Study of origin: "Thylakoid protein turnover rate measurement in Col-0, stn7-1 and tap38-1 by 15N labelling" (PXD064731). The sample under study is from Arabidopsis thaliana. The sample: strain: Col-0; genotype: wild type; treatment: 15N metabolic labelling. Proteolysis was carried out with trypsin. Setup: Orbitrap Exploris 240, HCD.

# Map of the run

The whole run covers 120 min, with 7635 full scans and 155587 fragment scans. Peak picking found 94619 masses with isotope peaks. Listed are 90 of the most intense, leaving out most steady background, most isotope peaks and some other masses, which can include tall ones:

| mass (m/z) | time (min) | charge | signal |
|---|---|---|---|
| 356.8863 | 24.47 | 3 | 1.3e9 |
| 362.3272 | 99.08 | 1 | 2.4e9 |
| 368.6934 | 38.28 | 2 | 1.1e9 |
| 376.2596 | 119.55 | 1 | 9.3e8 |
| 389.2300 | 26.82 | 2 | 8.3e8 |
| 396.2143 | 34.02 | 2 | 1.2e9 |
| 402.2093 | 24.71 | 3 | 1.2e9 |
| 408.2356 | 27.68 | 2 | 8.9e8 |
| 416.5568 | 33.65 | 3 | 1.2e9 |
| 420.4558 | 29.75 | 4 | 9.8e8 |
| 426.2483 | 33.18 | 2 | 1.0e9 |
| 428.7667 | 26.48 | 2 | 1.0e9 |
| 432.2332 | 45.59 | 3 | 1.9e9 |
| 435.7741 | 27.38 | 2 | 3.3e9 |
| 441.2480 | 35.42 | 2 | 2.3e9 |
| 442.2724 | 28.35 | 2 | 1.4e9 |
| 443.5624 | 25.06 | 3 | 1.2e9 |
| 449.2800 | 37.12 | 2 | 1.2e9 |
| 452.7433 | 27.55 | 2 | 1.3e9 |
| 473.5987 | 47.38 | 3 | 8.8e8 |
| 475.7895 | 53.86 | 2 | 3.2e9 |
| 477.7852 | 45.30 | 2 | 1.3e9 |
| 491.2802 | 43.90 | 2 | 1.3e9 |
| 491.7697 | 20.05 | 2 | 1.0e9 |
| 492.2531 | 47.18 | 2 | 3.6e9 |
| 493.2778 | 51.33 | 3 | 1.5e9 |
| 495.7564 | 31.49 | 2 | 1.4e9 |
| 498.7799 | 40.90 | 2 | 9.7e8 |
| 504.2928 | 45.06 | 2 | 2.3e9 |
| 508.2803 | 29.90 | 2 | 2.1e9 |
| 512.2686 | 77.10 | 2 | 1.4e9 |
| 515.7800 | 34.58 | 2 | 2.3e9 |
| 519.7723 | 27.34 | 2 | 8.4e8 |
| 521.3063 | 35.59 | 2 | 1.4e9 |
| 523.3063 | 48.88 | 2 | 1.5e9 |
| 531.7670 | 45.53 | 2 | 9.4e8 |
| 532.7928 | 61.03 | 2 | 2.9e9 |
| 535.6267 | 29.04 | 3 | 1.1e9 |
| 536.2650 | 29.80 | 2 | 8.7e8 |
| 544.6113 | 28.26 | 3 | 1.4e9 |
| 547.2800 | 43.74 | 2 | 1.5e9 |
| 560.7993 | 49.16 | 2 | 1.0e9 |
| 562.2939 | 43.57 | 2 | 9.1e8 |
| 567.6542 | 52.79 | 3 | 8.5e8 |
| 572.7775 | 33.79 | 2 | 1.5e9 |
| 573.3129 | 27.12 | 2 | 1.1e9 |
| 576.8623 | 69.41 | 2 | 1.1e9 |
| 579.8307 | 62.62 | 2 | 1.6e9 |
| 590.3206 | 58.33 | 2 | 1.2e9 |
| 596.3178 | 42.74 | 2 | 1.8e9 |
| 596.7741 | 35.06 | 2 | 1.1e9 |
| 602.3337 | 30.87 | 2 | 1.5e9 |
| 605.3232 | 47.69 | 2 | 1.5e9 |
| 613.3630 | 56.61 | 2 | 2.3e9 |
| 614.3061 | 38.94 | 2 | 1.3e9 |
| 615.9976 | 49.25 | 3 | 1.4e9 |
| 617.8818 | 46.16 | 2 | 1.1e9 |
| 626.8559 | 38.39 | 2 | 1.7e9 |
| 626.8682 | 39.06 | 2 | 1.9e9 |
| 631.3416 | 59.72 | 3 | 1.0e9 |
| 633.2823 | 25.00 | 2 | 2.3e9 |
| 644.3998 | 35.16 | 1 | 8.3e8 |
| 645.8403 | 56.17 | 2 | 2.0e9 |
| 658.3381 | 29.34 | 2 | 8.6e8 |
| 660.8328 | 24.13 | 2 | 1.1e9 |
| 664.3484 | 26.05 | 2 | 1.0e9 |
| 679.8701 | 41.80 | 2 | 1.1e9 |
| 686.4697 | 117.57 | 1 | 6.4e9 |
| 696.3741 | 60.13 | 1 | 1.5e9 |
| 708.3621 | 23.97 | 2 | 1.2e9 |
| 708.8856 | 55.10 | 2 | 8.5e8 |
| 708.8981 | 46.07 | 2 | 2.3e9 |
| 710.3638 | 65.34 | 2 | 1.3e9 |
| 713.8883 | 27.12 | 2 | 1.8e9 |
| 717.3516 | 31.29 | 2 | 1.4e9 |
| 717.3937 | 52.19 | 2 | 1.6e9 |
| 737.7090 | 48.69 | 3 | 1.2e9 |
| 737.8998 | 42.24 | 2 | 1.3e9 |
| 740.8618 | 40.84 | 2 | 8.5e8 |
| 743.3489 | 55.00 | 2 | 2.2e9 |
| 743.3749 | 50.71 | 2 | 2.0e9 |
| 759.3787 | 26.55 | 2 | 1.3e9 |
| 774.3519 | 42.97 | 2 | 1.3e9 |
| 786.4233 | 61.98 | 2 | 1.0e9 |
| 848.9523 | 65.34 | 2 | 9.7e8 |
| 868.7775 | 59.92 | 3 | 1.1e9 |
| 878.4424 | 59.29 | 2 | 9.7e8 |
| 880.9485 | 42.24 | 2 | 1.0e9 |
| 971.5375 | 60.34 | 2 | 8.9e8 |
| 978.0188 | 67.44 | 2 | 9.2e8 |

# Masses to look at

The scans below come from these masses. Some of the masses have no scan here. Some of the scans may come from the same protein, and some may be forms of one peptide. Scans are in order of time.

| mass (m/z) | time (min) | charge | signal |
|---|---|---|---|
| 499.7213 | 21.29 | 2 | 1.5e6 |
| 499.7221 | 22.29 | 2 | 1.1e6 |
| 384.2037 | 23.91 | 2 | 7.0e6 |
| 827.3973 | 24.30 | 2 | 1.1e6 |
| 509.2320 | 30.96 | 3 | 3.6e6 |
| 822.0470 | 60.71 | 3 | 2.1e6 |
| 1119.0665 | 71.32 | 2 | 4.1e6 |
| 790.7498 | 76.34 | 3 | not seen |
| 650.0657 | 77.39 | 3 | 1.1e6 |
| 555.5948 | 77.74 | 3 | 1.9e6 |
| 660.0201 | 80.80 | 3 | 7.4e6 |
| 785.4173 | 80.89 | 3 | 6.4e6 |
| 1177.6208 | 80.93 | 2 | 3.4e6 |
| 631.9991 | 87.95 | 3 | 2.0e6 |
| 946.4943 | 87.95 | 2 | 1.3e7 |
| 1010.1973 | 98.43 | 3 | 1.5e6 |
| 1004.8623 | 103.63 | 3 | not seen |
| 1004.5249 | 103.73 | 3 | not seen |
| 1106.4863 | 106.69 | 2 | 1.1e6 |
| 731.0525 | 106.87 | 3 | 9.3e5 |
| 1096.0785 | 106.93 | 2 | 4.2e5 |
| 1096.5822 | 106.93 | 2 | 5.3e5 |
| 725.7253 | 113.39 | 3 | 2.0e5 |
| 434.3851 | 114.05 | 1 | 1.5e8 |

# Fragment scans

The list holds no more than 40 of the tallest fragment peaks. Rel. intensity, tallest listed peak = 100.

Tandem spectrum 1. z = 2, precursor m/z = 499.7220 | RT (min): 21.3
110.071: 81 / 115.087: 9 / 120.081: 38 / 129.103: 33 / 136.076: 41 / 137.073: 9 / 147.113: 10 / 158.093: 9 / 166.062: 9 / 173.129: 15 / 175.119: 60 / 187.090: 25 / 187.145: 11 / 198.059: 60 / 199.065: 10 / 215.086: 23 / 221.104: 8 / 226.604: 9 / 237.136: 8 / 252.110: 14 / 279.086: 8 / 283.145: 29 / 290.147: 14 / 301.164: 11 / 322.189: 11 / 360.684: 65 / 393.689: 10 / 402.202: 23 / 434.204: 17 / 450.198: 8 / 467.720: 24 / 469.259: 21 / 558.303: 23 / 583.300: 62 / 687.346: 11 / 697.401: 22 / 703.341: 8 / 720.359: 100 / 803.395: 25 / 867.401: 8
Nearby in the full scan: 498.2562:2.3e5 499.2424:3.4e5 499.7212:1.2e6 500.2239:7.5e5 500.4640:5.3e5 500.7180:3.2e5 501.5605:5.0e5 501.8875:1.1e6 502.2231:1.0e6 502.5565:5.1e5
Top hit: MM[Oxidation]HNFFR
Confidence in the match: 0.95
Close rivals: none
From: NAD(P)H-quinone oxidoreductase subunit H, chloroplastic (ndhH, P56753)
Peak annotations:
Imm-H 110.071
Imm-F 120.081
y1-NH3 158.093
y1 175.119
b2-CH4SO 215.086
int HN 252.110
b2 279.086
y2 322.189
y5++ 360.684
y6-CH4SO++ 402.202
y6++ 434.204
precursor-CH4SO++ 467.720
y3 469.259
y4 583.300
y5-NH3 703.341
y5 720.359
y6-CH4SO 803.395
y6 867.401

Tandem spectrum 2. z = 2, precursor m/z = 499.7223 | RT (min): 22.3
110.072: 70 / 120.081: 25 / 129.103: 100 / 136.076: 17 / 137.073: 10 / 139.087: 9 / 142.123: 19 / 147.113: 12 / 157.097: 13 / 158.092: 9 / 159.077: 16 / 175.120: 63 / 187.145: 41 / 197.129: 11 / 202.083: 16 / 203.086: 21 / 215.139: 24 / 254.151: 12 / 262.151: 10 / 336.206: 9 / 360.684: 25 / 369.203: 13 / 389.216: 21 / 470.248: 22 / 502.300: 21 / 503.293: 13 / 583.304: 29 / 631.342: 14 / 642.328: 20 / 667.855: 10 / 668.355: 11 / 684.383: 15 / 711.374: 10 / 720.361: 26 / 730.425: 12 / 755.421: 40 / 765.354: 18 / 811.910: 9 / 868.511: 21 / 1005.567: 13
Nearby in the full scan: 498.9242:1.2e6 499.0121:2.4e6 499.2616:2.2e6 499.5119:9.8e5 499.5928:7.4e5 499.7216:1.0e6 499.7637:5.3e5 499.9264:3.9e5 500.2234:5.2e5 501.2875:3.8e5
Same precursor as scan 1. A modification may sit on another residue here, which would move the fragments between the two sites. Shared peaks include scan 1's y1, y4, y5 and y5++.
Top hit: M[Oxidation]MHNFFR
Confidence in the match: 0.60
Close rivals: MM[Oxidation]HNFFR [0.30]
Too few site-determining ions to place the modification firmly.
From: NAD(P)H-quinone oxidoreductase subunit H, chloroplastic (ndhH, P56753)
Peak annotations, taking the likeliest candidate:
Imm-H 110.072
Imm-F 120.081
y1-NH3 158.092
y1 175.120
y5++ 360.684
y4 583.304
y5 720.361
Apparently also in the isolation window: VVHQEGDVEIVDR, charge 3, m/z 498.93; its peaks: b3 336.206, y3 389.216, y4 502.300, y5 631.342, b7 765.354

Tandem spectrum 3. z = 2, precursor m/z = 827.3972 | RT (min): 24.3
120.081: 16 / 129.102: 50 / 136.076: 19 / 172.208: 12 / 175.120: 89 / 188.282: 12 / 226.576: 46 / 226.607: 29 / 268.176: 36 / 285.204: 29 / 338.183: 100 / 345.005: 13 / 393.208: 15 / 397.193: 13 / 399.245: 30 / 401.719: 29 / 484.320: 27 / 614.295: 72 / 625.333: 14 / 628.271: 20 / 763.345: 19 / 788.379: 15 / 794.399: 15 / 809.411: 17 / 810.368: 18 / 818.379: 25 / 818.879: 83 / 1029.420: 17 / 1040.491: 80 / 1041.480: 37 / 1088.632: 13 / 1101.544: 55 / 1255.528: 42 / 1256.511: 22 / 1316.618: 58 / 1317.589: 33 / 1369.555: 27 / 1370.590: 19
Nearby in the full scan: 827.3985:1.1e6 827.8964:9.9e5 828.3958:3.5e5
Top hit: KRNPEWNDFEYR
Confidence in the match: 0.99
Close rivals: none
From: NAD(P)H-quinone oxidoreductase subunit H, chloroplastic (ndhH, P56753)
Peak annotations:
Imm-F 120.081
Imm-Y 136.076
y1 175.120
b2-NH3 268.176
b2 285.204
y2 338.183
b3 399.245
y4 614.295
b5 625.333
y9++ 628.271
y11++ 763.345
b6-NH3 794.399
precursor-H2O++ 818.379
precursor-NH3++ 818.879
b8 1040.491
y9 1255.528
b10 1316.618

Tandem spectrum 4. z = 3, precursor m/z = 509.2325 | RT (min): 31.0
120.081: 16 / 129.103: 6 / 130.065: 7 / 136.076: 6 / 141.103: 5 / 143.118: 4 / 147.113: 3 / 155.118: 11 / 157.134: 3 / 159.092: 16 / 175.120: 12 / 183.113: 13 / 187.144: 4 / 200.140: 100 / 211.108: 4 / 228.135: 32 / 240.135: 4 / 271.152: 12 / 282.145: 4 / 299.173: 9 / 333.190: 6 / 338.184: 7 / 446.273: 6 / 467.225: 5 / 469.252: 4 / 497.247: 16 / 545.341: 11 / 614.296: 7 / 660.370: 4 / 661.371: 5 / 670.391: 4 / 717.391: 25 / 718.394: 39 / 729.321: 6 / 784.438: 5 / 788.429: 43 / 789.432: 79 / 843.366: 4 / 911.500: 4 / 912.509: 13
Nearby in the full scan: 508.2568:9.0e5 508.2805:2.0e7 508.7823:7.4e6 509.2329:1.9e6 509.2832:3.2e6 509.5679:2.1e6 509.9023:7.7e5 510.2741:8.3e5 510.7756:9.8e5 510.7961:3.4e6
Relative to scan 3, this peptide measures about 128.10 Da lighter. Recurring here: scan 3's y1, y2 and y4.
Top hit: RNPEWNDFEYR
Confidence in the match: 0.99
Close rivals: none
From: NAD(P)H-quinone oxidoreductase subunit H, chloroplastic (ndhH, P56753)
Peak annotations:
Imm-F 120.081
Imm-Y 136.076
Imm-W 159.092
y1 175.120
b2 271.152
y2 338.184
y3 467.225
a4 469.252
b4 497.247
y4 614.296
y5 729.321
y6 843.366
Apparently also in the isolation window: NLAGDVIGTR, charge 2, m/z 508.28; its peaks: b2 228.135, b3 299.173, y3 333.190, y4 446.273, y5 545.341, y6 660.370, y7 717.391, y8 788.429

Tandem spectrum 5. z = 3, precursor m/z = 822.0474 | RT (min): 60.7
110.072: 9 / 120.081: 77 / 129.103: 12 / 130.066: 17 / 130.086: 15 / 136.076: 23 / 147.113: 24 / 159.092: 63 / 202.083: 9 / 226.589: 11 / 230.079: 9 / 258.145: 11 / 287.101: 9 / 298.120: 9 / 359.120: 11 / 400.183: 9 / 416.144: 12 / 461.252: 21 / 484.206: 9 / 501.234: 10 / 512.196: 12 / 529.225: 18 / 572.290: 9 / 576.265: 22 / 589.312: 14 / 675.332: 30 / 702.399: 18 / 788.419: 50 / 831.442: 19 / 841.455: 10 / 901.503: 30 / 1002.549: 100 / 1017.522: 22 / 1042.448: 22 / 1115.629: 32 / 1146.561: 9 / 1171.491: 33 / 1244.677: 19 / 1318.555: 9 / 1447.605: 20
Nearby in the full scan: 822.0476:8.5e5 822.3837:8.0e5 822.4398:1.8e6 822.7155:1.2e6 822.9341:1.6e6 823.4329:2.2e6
Top hit: IDRYESYDEFEWEIQWQK
Confidence in the match: 0.99
Close rivals: none
From: NAD(P)H-quinone oxidoreductase subunit H, chloroplastic (ndhH, P56753)
Peak annotations:
Imm-F 120.081
y1-H2O 129.103
y1-NH3 130.086
Imm-Y 136.076
y1 147.113
Imm-W 159.092
y2-NH3 258.145
y3 461.252
y4-NH3 572.290
y4 589.312
y5 702.399
y6 831.442
y7 1017.522
b8 1042.448
y8 1146.561
b9 1171.491
b10 1318.555
b11 1447.605

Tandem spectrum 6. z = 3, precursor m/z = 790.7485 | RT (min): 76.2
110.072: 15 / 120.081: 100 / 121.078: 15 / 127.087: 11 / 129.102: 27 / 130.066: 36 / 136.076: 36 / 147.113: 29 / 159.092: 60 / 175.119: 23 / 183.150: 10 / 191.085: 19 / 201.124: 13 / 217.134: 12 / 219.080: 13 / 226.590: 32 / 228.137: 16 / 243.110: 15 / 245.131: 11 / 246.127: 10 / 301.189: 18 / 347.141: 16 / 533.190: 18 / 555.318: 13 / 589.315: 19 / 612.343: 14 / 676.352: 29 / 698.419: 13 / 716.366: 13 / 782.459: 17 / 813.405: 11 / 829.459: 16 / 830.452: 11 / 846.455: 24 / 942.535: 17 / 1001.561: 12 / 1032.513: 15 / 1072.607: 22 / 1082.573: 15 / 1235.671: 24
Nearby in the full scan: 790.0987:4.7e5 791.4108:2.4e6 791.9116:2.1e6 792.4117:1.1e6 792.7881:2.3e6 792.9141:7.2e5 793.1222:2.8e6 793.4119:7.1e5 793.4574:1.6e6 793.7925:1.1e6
Top hit: VEGVGIIGGEEAINWGLSGPM[Oxidation]LR
Confidence in the match: 0.90
Close rivals: none
From: NAD(P)H-quinone oxidoreductase subunit H, chloroplastic (ndhH, P56753)
Peak annotations:
Imm-W 159.092
y1 175.119
a2 201.124
int IGG 228.137
b6 555.318
y5 589.315
y6 676.352
b9 782.459
y8 846.455
y10-CH4SO 1082.573

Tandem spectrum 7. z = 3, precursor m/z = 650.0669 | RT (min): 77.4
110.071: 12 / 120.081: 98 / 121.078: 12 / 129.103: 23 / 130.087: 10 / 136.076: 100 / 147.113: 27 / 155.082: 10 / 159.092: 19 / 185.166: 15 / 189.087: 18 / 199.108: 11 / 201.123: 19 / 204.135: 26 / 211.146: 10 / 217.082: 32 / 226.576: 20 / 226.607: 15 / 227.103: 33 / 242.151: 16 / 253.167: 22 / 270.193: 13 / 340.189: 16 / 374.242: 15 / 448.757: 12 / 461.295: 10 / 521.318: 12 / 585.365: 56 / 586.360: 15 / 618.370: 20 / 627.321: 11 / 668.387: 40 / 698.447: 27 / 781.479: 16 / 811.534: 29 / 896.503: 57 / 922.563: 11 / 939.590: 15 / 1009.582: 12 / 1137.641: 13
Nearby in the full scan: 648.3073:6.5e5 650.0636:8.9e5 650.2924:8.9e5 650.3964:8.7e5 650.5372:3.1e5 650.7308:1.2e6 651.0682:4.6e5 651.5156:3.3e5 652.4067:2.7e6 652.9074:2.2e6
Top hit: IRPPGFIN[Deamidated]LQILPELVK
Confidence in the match: 0.99
Close rivals: none
From: NAD(P)H-quinone oxidoreductase subunit H, chloroplastic (ndhH, P56753)
Peak annotations:
Imm-F 120.081
y1-H2O 129.103
y1-NH3 130.087
y1 147.113
int PG 155.082
int PE-CO 199.108
int LP 211.146
int PE 227.103
int LQ 242.151
b2-NH3 253.167
b2 270.193
int LPE 340.189
b8++ 448.757
y8-H2O++ 461.295
b5 521.318
y5 585.365
b6 668.387
y6 698.447
b7 781.479
y7 811.534
b8 896.503
y8-NH3 922.563
y8 939.590
b9 1009.582
b10 1137.641

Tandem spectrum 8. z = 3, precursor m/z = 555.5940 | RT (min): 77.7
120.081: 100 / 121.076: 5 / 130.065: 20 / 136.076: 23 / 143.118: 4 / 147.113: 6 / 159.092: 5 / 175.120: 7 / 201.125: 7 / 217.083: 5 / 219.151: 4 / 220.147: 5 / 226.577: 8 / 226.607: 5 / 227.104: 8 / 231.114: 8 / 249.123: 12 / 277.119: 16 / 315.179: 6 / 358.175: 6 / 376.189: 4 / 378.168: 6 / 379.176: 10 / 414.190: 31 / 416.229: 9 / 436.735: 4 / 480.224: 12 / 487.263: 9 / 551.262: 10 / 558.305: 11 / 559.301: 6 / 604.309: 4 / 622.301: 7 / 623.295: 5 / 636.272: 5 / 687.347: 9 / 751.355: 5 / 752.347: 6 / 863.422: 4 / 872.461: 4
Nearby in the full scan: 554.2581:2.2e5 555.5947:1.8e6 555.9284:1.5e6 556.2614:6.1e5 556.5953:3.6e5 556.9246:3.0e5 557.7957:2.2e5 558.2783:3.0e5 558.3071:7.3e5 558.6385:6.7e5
Top hit: EFVYDLFEAATGM[Oxidation]R
Confidence in the match: 0.99
Close rivals: none
From: NAD(P)H-quinone oxidoreductase subunit H, chloroplastic (ndhH, P56753)
Peak annotations:
Imm-F 120.081
Imm-Y 136.076
y1 175.120
a2 249.123
b2 277.119
y3-CH4SO 315.179
b3-H2O 358.175
b3 376.189
int VYD 378.168
y3 379.176
y4-CH4SO 416.229
y4 480.224
y5-CH4SO 487.263
y5 551.262
y6-CH4SO 558.305
y6 622.301
b5-H2O 636.272
y7-CH4SO 687.347
y7 751.355

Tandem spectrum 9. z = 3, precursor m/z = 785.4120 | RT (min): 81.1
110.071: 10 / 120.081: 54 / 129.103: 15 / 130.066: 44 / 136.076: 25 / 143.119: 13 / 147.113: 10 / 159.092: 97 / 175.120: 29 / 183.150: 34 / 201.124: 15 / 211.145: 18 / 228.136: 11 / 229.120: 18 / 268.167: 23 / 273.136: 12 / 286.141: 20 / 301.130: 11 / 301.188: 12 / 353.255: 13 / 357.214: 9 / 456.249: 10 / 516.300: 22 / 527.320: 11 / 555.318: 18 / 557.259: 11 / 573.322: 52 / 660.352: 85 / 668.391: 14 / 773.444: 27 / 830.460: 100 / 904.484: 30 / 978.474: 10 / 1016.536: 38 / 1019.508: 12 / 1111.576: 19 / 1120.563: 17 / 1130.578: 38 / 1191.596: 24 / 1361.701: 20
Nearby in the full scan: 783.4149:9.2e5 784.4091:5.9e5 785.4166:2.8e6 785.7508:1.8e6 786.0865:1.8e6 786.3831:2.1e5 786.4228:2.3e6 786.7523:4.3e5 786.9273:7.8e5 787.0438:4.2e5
Against scan 6, the neutral mass is about 16.01 Da lighter. Shared peaks include that scan's b6 and y1. Moved by the same mass: scan 6's y6 to 660.352, y8 to 830.460.
Top hit: VEGVGIIGGEEAINWGLSGPMLR
Confidence in the match: 0.99
Close rivals: none
From: NAD(P)H-quinone oxidoreductase subunit H, chloroplastic (ndhH, P56753)
Peak annotations:
Imm-W 159.092
y1 175.120
a2 201.124
int IN 228.136
b2 229.120
int NW-CO 273.136
b3 286.141
int NW 301.130
y4 516.300
a6 527.320
b6 555.318
y5 573.322
y6 660.352
y7 773.444
y8 830.460
y9 1016.536
b12 1111.576
y10 1130.578

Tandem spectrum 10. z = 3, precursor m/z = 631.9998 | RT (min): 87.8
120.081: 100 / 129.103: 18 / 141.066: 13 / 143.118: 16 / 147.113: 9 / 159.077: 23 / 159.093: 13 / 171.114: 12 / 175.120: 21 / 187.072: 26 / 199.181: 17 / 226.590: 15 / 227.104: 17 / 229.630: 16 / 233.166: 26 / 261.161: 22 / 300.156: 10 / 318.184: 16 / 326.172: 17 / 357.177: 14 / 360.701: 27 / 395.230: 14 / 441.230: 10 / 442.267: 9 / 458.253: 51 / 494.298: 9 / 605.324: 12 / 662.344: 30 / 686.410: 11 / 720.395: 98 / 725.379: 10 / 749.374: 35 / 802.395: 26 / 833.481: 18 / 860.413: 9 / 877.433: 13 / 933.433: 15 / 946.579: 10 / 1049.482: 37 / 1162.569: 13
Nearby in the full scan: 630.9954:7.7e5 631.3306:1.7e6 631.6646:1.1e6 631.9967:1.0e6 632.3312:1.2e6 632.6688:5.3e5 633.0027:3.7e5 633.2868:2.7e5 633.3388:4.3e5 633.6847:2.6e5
Top hit: GELGIFLIGDQSGFPWR as its M+2 isotope
Confidence in the match: 0.99
Close rivals: none
From: NAD(P)H-quinone oxidoreductase subunit H, chloroplastic (ndhH, P56753)
Peak annotations:
Imm-F 120.081
int LG-CO 143.118
a2 159.077
Imm-W 159.093
int LG 171.114
y1 175.120
b2 187.072
y3++ 229.630
int IF-CO 233.166
int IF 261.161
b3 300.156
int GIF 318.184
b4 357.177
y3-NH3 441.230
y3 458.253
y4 605.324
y5 662.344
y6 749.374
y7-NH3 860.413
y7 877.433
y9 1049.482
y10 1162.569

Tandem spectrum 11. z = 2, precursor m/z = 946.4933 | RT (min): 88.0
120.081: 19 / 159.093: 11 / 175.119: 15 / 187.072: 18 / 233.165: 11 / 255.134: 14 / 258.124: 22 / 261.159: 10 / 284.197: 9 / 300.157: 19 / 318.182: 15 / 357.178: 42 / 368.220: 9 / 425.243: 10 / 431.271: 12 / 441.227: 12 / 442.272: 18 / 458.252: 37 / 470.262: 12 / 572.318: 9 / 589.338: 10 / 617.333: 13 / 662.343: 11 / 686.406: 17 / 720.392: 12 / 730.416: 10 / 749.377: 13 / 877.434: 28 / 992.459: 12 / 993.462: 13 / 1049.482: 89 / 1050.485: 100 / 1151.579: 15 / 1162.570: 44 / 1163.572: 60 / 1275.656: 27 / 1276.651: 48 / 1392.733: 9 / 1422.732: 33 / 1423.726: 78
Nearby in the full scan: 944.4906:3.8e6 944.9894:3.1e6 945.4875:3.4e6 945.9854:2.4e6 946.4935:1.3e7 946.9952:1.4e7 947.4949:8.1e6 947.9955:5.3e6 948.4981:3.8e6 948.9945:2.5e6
Top hit: GELGIFLIGDQSGFPWR
Confidence in the match: 0.99
Close rivals: none
From: NAD(P)H-quinone oxidoreductase subunit H, chloroplastic (ndhH, P56753)
Peak annotations:
Imm-F 120.081
Imm-W 159.093
y1 175.119
b2 187.072
int IF-CO 233.165
int IF 261.159
int LGI 284.197
b3 300.157
int GIF 318.182
b4 357.178
y3-NH3 441.227
y3 458.252
b5 470.262
a6 589.338
b6 617.333
y5 662.343
b7 730.416
y6 749.377
y7 877.434
y8 992.459
y8 M+1 993.462
y9 1049.482
y9 M+1 1050.485
y10 1162.570
y10 M+1 1163.572
y11 1275.656
y12 1422.732

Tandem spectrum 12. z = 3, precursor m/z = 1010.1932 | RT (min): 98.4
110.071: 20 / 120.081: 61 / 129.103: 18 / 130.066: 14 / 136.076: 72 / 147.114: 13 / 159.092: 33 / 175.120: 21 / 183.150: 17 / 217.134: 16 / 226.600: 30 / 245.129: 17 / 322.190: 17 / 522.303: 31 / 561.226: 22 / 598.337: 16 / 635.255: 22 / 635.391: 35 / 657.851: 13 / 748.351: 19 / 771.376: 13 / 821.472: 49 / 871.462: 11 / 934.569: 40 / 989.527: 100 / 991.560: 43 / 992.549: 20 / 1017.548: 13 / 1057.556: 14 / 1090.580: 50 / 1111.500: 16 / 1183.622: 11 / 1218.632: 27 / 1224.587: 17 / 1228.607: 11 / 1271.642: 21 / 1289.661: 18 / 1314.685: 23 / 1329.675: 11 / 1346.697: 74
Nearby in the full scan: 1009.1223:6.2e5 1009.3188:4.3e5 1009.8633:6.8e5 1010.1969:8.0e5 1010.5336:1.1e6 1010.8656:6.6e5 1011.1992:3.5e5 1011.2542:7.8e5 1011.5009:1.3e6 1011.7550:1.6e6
Top hit: IASHLLWLGPFM[Oxidation]ADIGAQTPFFYIFR as its M+1 isotope
Confidence in the match: 0.95
Close rivals: none
From: NAD(P)H-quinone oxidoreductase subunit H, chloroplastic (ndhH, P56753)
Peak annotations:
Imm-H 110.071
Imm-F 120.081
Imm-Y 136.076
Imm-W 159.092
y1 175.120
int PF-CO 217.134
int PF 245.129
y2 322.190
b5 522.303
y4 598.337
b6 635.391
b7 821.472
b8 934.569
y7 989.527
y8 1090.580
y9 1218.632
y10 1289.661
y11-NH3 1329.675
y11 1346.697

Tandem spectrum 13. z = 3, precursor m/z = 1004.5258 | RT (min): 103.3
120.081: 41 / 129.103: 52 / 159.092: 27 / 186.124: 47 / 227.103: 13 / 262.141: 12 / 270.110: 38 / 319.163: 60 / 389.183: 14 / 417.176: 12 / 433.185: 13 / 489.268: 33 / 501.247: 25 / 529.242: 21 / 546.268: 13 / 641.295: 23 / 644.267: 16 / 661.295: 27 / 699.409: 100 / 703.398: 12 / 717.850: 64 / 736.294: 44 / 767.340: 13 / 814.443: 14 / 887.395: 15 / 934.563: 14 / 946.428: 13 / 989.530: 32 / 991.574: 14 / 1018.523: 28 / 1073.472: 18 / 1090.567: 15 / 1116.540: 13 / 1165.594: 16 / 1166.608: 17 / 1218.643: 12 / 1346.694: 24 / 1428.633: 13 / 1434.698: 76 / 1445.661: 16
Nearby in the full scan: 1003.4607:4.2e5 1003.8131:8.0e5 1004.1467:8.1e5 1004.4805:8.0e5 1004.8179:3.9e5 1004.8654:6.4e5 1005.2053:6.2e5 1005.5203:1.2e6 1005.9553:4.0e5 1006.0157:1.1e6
Top hit: IASHLLWLGPFMADIGAQTPFFYIFR
Confidence in the match: 0.60
Close rivals: none
From: NAD(P)H-quinone oxidoreductase subunit H, chloroplastic (ndhH, P56753), if the peptide is right
Peak annotations:
Imm-F 120.081
Imm-W 159.092
b8 934.563
y7 989.530
b9 991.574
y8 1090.567
y9 1218.643
y11 1346.694

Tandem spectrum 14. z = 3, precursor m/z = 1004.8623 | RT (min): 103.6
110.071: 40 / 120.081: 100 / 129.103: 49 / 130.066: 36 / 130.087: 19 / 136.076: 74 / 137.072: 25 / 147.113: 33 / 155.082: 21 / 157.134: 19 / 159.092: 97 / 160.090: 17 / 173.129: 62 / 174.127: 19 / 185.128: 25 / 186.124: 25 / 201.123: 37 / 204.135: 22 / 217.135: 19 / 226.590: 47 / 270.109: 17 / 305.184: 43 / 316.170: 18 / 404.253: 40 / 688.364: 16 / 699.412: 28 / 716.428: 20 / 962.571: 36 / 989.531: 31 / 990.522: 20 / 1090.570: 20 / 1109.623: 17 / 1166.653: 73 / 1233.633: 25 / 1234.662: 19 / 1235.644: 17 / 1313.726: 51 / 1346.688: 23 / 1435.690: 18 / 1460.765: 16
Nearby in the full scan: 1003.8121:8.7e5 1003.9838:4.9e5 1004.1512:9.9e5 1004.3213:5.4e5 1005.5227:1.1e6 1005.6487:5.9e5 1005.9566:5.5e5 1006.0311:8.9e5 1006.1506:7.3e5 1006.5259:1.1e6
Top hit: IASHLLWLGPFMADIGAQTPFFYIFR as its M+1 isotope
Confidence in the match: 0.55
Close rivals: EM[Oxidation]ERLSAKESLILAFNDAGGFEALVTGK [0.15]
The fragments do not clearly separate these candidates.
From: NAD(P)H-quinone oxidoreductase subunit H, chloroplastic (ndhH, P56753), if the peptide is right
Peak annotations, taking the likeliest candidate:
Imm-H 110.071
Imm-F 120.081
Imm-Y 136.076
a2 157.134
Imm-W 159.092
b2 185.128
y7 989.531
y8 1090.570
y11 1346.688

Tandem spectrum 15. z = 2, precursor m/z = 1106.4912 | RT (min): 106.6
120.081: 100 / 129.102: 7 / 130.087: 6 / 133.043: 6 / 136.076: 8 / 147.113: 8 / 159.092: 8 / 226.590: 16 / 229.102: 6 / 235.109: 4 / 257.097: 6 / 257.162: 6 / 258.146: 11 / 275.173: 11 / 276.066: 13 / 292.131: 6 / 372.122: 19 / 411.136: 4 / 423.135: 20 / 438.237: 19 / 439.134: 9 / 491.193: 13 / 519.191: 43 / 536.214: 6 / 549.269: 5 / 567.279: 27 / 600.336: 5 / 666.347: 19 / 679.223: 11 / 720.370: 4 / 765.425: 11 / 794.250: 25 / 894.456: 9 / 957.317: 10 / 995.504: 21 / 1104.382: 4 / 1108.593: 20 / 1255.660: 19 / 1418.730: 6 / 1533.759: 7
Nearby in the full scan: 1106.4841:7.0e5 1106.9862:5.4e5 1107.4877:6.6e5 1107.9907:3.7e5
Top hit: C[Pyro-carbamidomethyl]LDFC[Carbamidomethyl]DYFLTEVVEYQK
Confidence in the match: 0.75
Close rivals: none
From: NAD(P)H-quinone oxidoreductase subunit H, chloroplastic (ndhH, P56753), if the peptide is right
Peak annotations:
Imm-F 120.081
y1-H2O 129.102
y1-NH3 130.087
Imm-C(cam) 133.043
Imm-Y 136.076
y1 147.113
a2 229.102
b2 257.097
y2-H2O 257.162
y2-NH3 258.146
y2 275.173
int C[Carbamidomethyl]D 276.066
int YQ 292.131
b3 372.122
int DFC[Carbamidomethyl] 423.135
y3 438.237
b4 519.191
y4-H2O 549.269
y4 567.279
y5 666.347
b5 679.223
y6 765.425
b6 794.250
y7 894.456
b7 957.317
y8 995.504
b8 1104.382
y9 1108.593
y10 1255.660
y11 1418.730
y12 1533.759

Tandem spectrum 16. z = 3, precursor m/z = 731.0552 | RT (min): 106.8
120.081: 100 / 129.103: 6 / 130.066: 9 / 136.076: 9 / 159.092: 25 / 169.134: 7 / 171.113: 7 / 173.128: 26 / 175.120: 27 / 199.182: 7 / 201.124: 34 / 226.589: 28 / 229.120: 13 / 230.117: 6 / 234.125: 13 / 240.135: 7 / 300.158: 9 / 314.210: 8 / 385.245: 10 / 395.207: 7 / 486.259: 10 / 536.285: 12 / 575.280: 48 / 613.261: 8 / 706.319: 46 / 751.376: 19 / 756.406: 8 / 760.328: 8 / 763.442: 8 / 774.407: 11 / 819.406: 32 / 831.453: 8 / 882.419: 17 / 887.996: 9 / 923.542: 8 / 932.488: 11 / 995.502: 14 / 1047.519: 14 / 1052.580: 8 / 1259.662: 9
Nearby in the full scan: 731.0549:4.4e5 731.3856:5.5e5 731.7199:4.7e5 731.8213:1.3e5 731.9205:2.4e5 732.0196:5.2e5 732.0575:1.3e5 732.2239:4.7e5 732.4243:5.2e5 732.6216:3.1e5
Top hit: LADIM[Oxidation]TILGSIDIIMGEVDR
Confidence in the match: 0.90
Close rivals: none
From: NAD(P)H-quinone oxidoreductase subunit H, chloroplastic (ndhH, P56753)
Peak annotations:
y1 175.120
b3 300.158
int TILG 385.245
y5 575.280
y6 706.319
b7-H2O 756.406
b7 774.407
y7 819.406
y8 932.488
y18-NH3++ 995.502
y9 1047.519
b12 1259.662

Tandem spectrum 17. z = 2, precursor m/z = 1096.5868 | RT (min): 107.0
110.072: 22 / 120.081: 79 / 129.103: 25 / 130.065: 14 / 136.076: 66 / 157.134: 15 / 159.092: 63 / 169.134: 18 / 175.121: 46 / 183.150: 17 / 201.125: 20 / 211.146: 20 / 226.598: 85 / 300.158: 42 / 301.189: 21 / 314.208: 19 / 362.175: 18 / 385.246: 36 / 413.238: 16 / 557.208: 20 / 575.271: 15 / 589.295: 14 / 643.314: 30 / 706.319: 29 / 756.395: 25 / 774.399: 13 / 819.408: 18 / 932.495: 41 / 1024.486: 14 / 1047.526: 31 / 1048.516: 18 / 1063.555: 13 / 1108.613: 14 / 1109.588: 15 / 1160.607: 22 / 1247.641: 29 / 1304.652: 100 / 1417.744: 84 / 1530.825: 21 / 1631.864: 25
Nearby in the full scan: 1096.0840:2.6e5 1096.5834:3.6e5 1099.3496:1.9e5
Top hit: LADIM[Oxidation]TILGSIDIIMGEVDR as its M+1 isotope
Confidence in the match: 0.99
Close rivals: none
From: NAD(P)H-quinone oxidoreductase subunit H, chloroplastic (ndhH, P56753)
Peak annotations:
a2 157.134
y1 175.121
int SI 201.125
b3 300.158
int IM[Oxidation]T 362.175
a4 385.246
b4 413.238
y5 575.271
b6-H2O 643.314
y6 706.319
b7-H2O 756.395
b7 774.399
y7 819.408
y8 932.495
y9 1047.526
y10 1160.607
y11 1247.641
y12 1304.652
y13 1417.744
y14 1530.825
y15 1631.864

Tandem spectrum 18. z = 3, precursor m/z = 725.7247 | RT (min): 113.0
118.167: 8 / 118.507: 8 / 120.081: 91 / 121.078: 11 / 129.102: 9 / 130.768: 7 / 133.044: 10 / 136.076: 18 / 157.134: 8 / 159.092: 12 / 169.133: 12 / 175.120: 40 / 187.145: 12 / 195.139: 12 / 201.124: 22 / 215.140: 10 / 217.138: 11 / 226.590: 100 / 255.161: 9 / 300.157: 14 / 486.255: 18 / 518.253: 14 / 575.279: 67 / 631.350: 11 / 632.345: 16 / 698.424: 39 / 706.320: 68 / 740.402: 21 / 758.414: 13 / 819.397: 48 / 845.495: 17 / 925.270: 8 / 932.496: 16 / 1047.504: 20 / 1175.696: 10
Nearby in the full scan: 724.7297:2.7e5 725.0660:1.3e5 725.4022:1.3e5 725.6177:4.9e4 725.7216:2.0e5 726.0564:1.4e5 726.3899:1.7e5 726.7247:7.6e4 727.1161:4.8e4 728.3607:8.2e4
Compared with scan 16, this peptide measures about 15.99 Da lighter. Shared peaks include scan 16's b3, y1, y5, y6, y7, y8 and y9. Shifted by that mass: that scan's b7 to 758.414.
Top hit: LADIMTILGSIDIIMGEVDR
Confidence in the match: 0.90
Close rivals: none
From: NAD(P)H-quinone oxidoreductase subunit H, chloroplastic (ndhH, P56753)
Peak annotations:
a2 157.134
y1 175.120
int TI-CO 187.145
int SI 201.124
int TI 215.140
b3 300.157
y4 518.253
y5 575.279
y6 706.320
b7-H2O 740.402
b7 758.414
y7 819.397
y8 932.496
y9 1047.504

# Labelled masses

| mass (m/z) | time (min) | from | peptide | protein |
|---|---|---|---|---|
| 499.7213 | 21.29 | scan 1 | MM[Oxidation]HNFFR | ndhH |
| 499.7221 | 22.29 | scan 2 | M[Oxidation]MHNFFR (site uncertain) | ndhH |
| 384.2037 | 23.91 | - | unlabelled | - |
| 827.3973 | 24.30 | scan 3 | KRNPEWNDFEYR | ndhH |
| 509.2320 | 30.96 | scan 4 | RNPEWNDFEYR | ndhH |
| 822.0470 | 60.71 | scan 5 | IDRYESYDEFEWEIQWQK | ndhH |
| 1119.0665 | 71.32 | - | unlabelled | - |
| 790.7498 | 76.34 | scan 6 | VEGVGIIGGEEAINWGLSGPM[Oxidation]LR | ndhH |
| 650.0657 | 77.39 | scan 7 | IRPPGFIN[Deamidated]LQILPELVK | ndhH |
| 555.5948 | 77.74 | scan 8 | EFVYDLFEAATGM[Oxidation]R | ndhH |
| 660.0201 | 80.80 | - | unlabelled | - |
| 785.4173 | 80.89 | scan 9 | VEGVGIIGGEEAINWGLSGPMLR | ndhH |
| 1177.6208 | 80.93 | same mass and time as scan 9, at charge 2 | VEGVGIIGGEEAINWGLSGPMLR | ndhH |
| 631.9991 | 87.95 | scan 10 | GELGIFLIGDQSGFPWR as its M+2 isotope | ndhH |
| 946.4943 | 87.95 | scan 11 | GELGIFLIGDQSGFPWR | ndhH |
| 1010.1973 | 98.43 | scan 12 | IASHLLWLGPFM[Oxidation]ADIGAQTPFFYIFR as its M+1 isotope | ndhH |
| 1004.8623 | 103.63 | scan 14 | IASHLLWLGPFMADIGAQTPFFYIFR as its M+1 isotope (uncertain) | ndhH, if the peptide is right |
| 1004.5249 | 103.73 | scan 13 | IASHLLWLGPFMADIGAQTPFFYIFR (uncertain) | ndhH, if the peptide is right |
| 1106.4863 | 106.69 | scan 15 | C[Pyro-carbamidomethyl]LDFC[Carbamidomethyl]DYFLTEVVEYQK (uncertain) | ndhH, if the peptide is right |
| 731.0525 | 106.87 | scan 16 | LADIM[Oxidation]TILGSIDIIMGEVDR | ndhH |
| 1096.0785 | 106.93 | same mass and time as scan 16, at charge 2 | LADIM[Oxidation]TILGSIDIIMGEVDR | ndhH |
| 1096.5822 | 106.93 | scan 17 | LADIM[Oxidation]TILGSIDIIMGEVDR as its M+1 isotope | ndhH |
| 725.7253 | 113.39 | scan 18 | LADIMTILGSIDIIMGEVDR | ndhH |
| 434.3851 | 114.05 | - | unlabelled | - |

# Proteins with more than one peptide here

- Scans 1, 2, 3, 4, 5, 6, 7, 8, 9, 10, 11, 12, 16, 17 and 18: 10 peptides of NAD(P)H-quinone oxidoreductase subunit H, chloroplastic (ndhH, P56753). These scans cover residues 111-136, 139-159, 203-225, 236-253, 298-309, 335-351, 354-370 and 374-393 of its 393 residues. Scans 13, 14 and 15 may belong here too.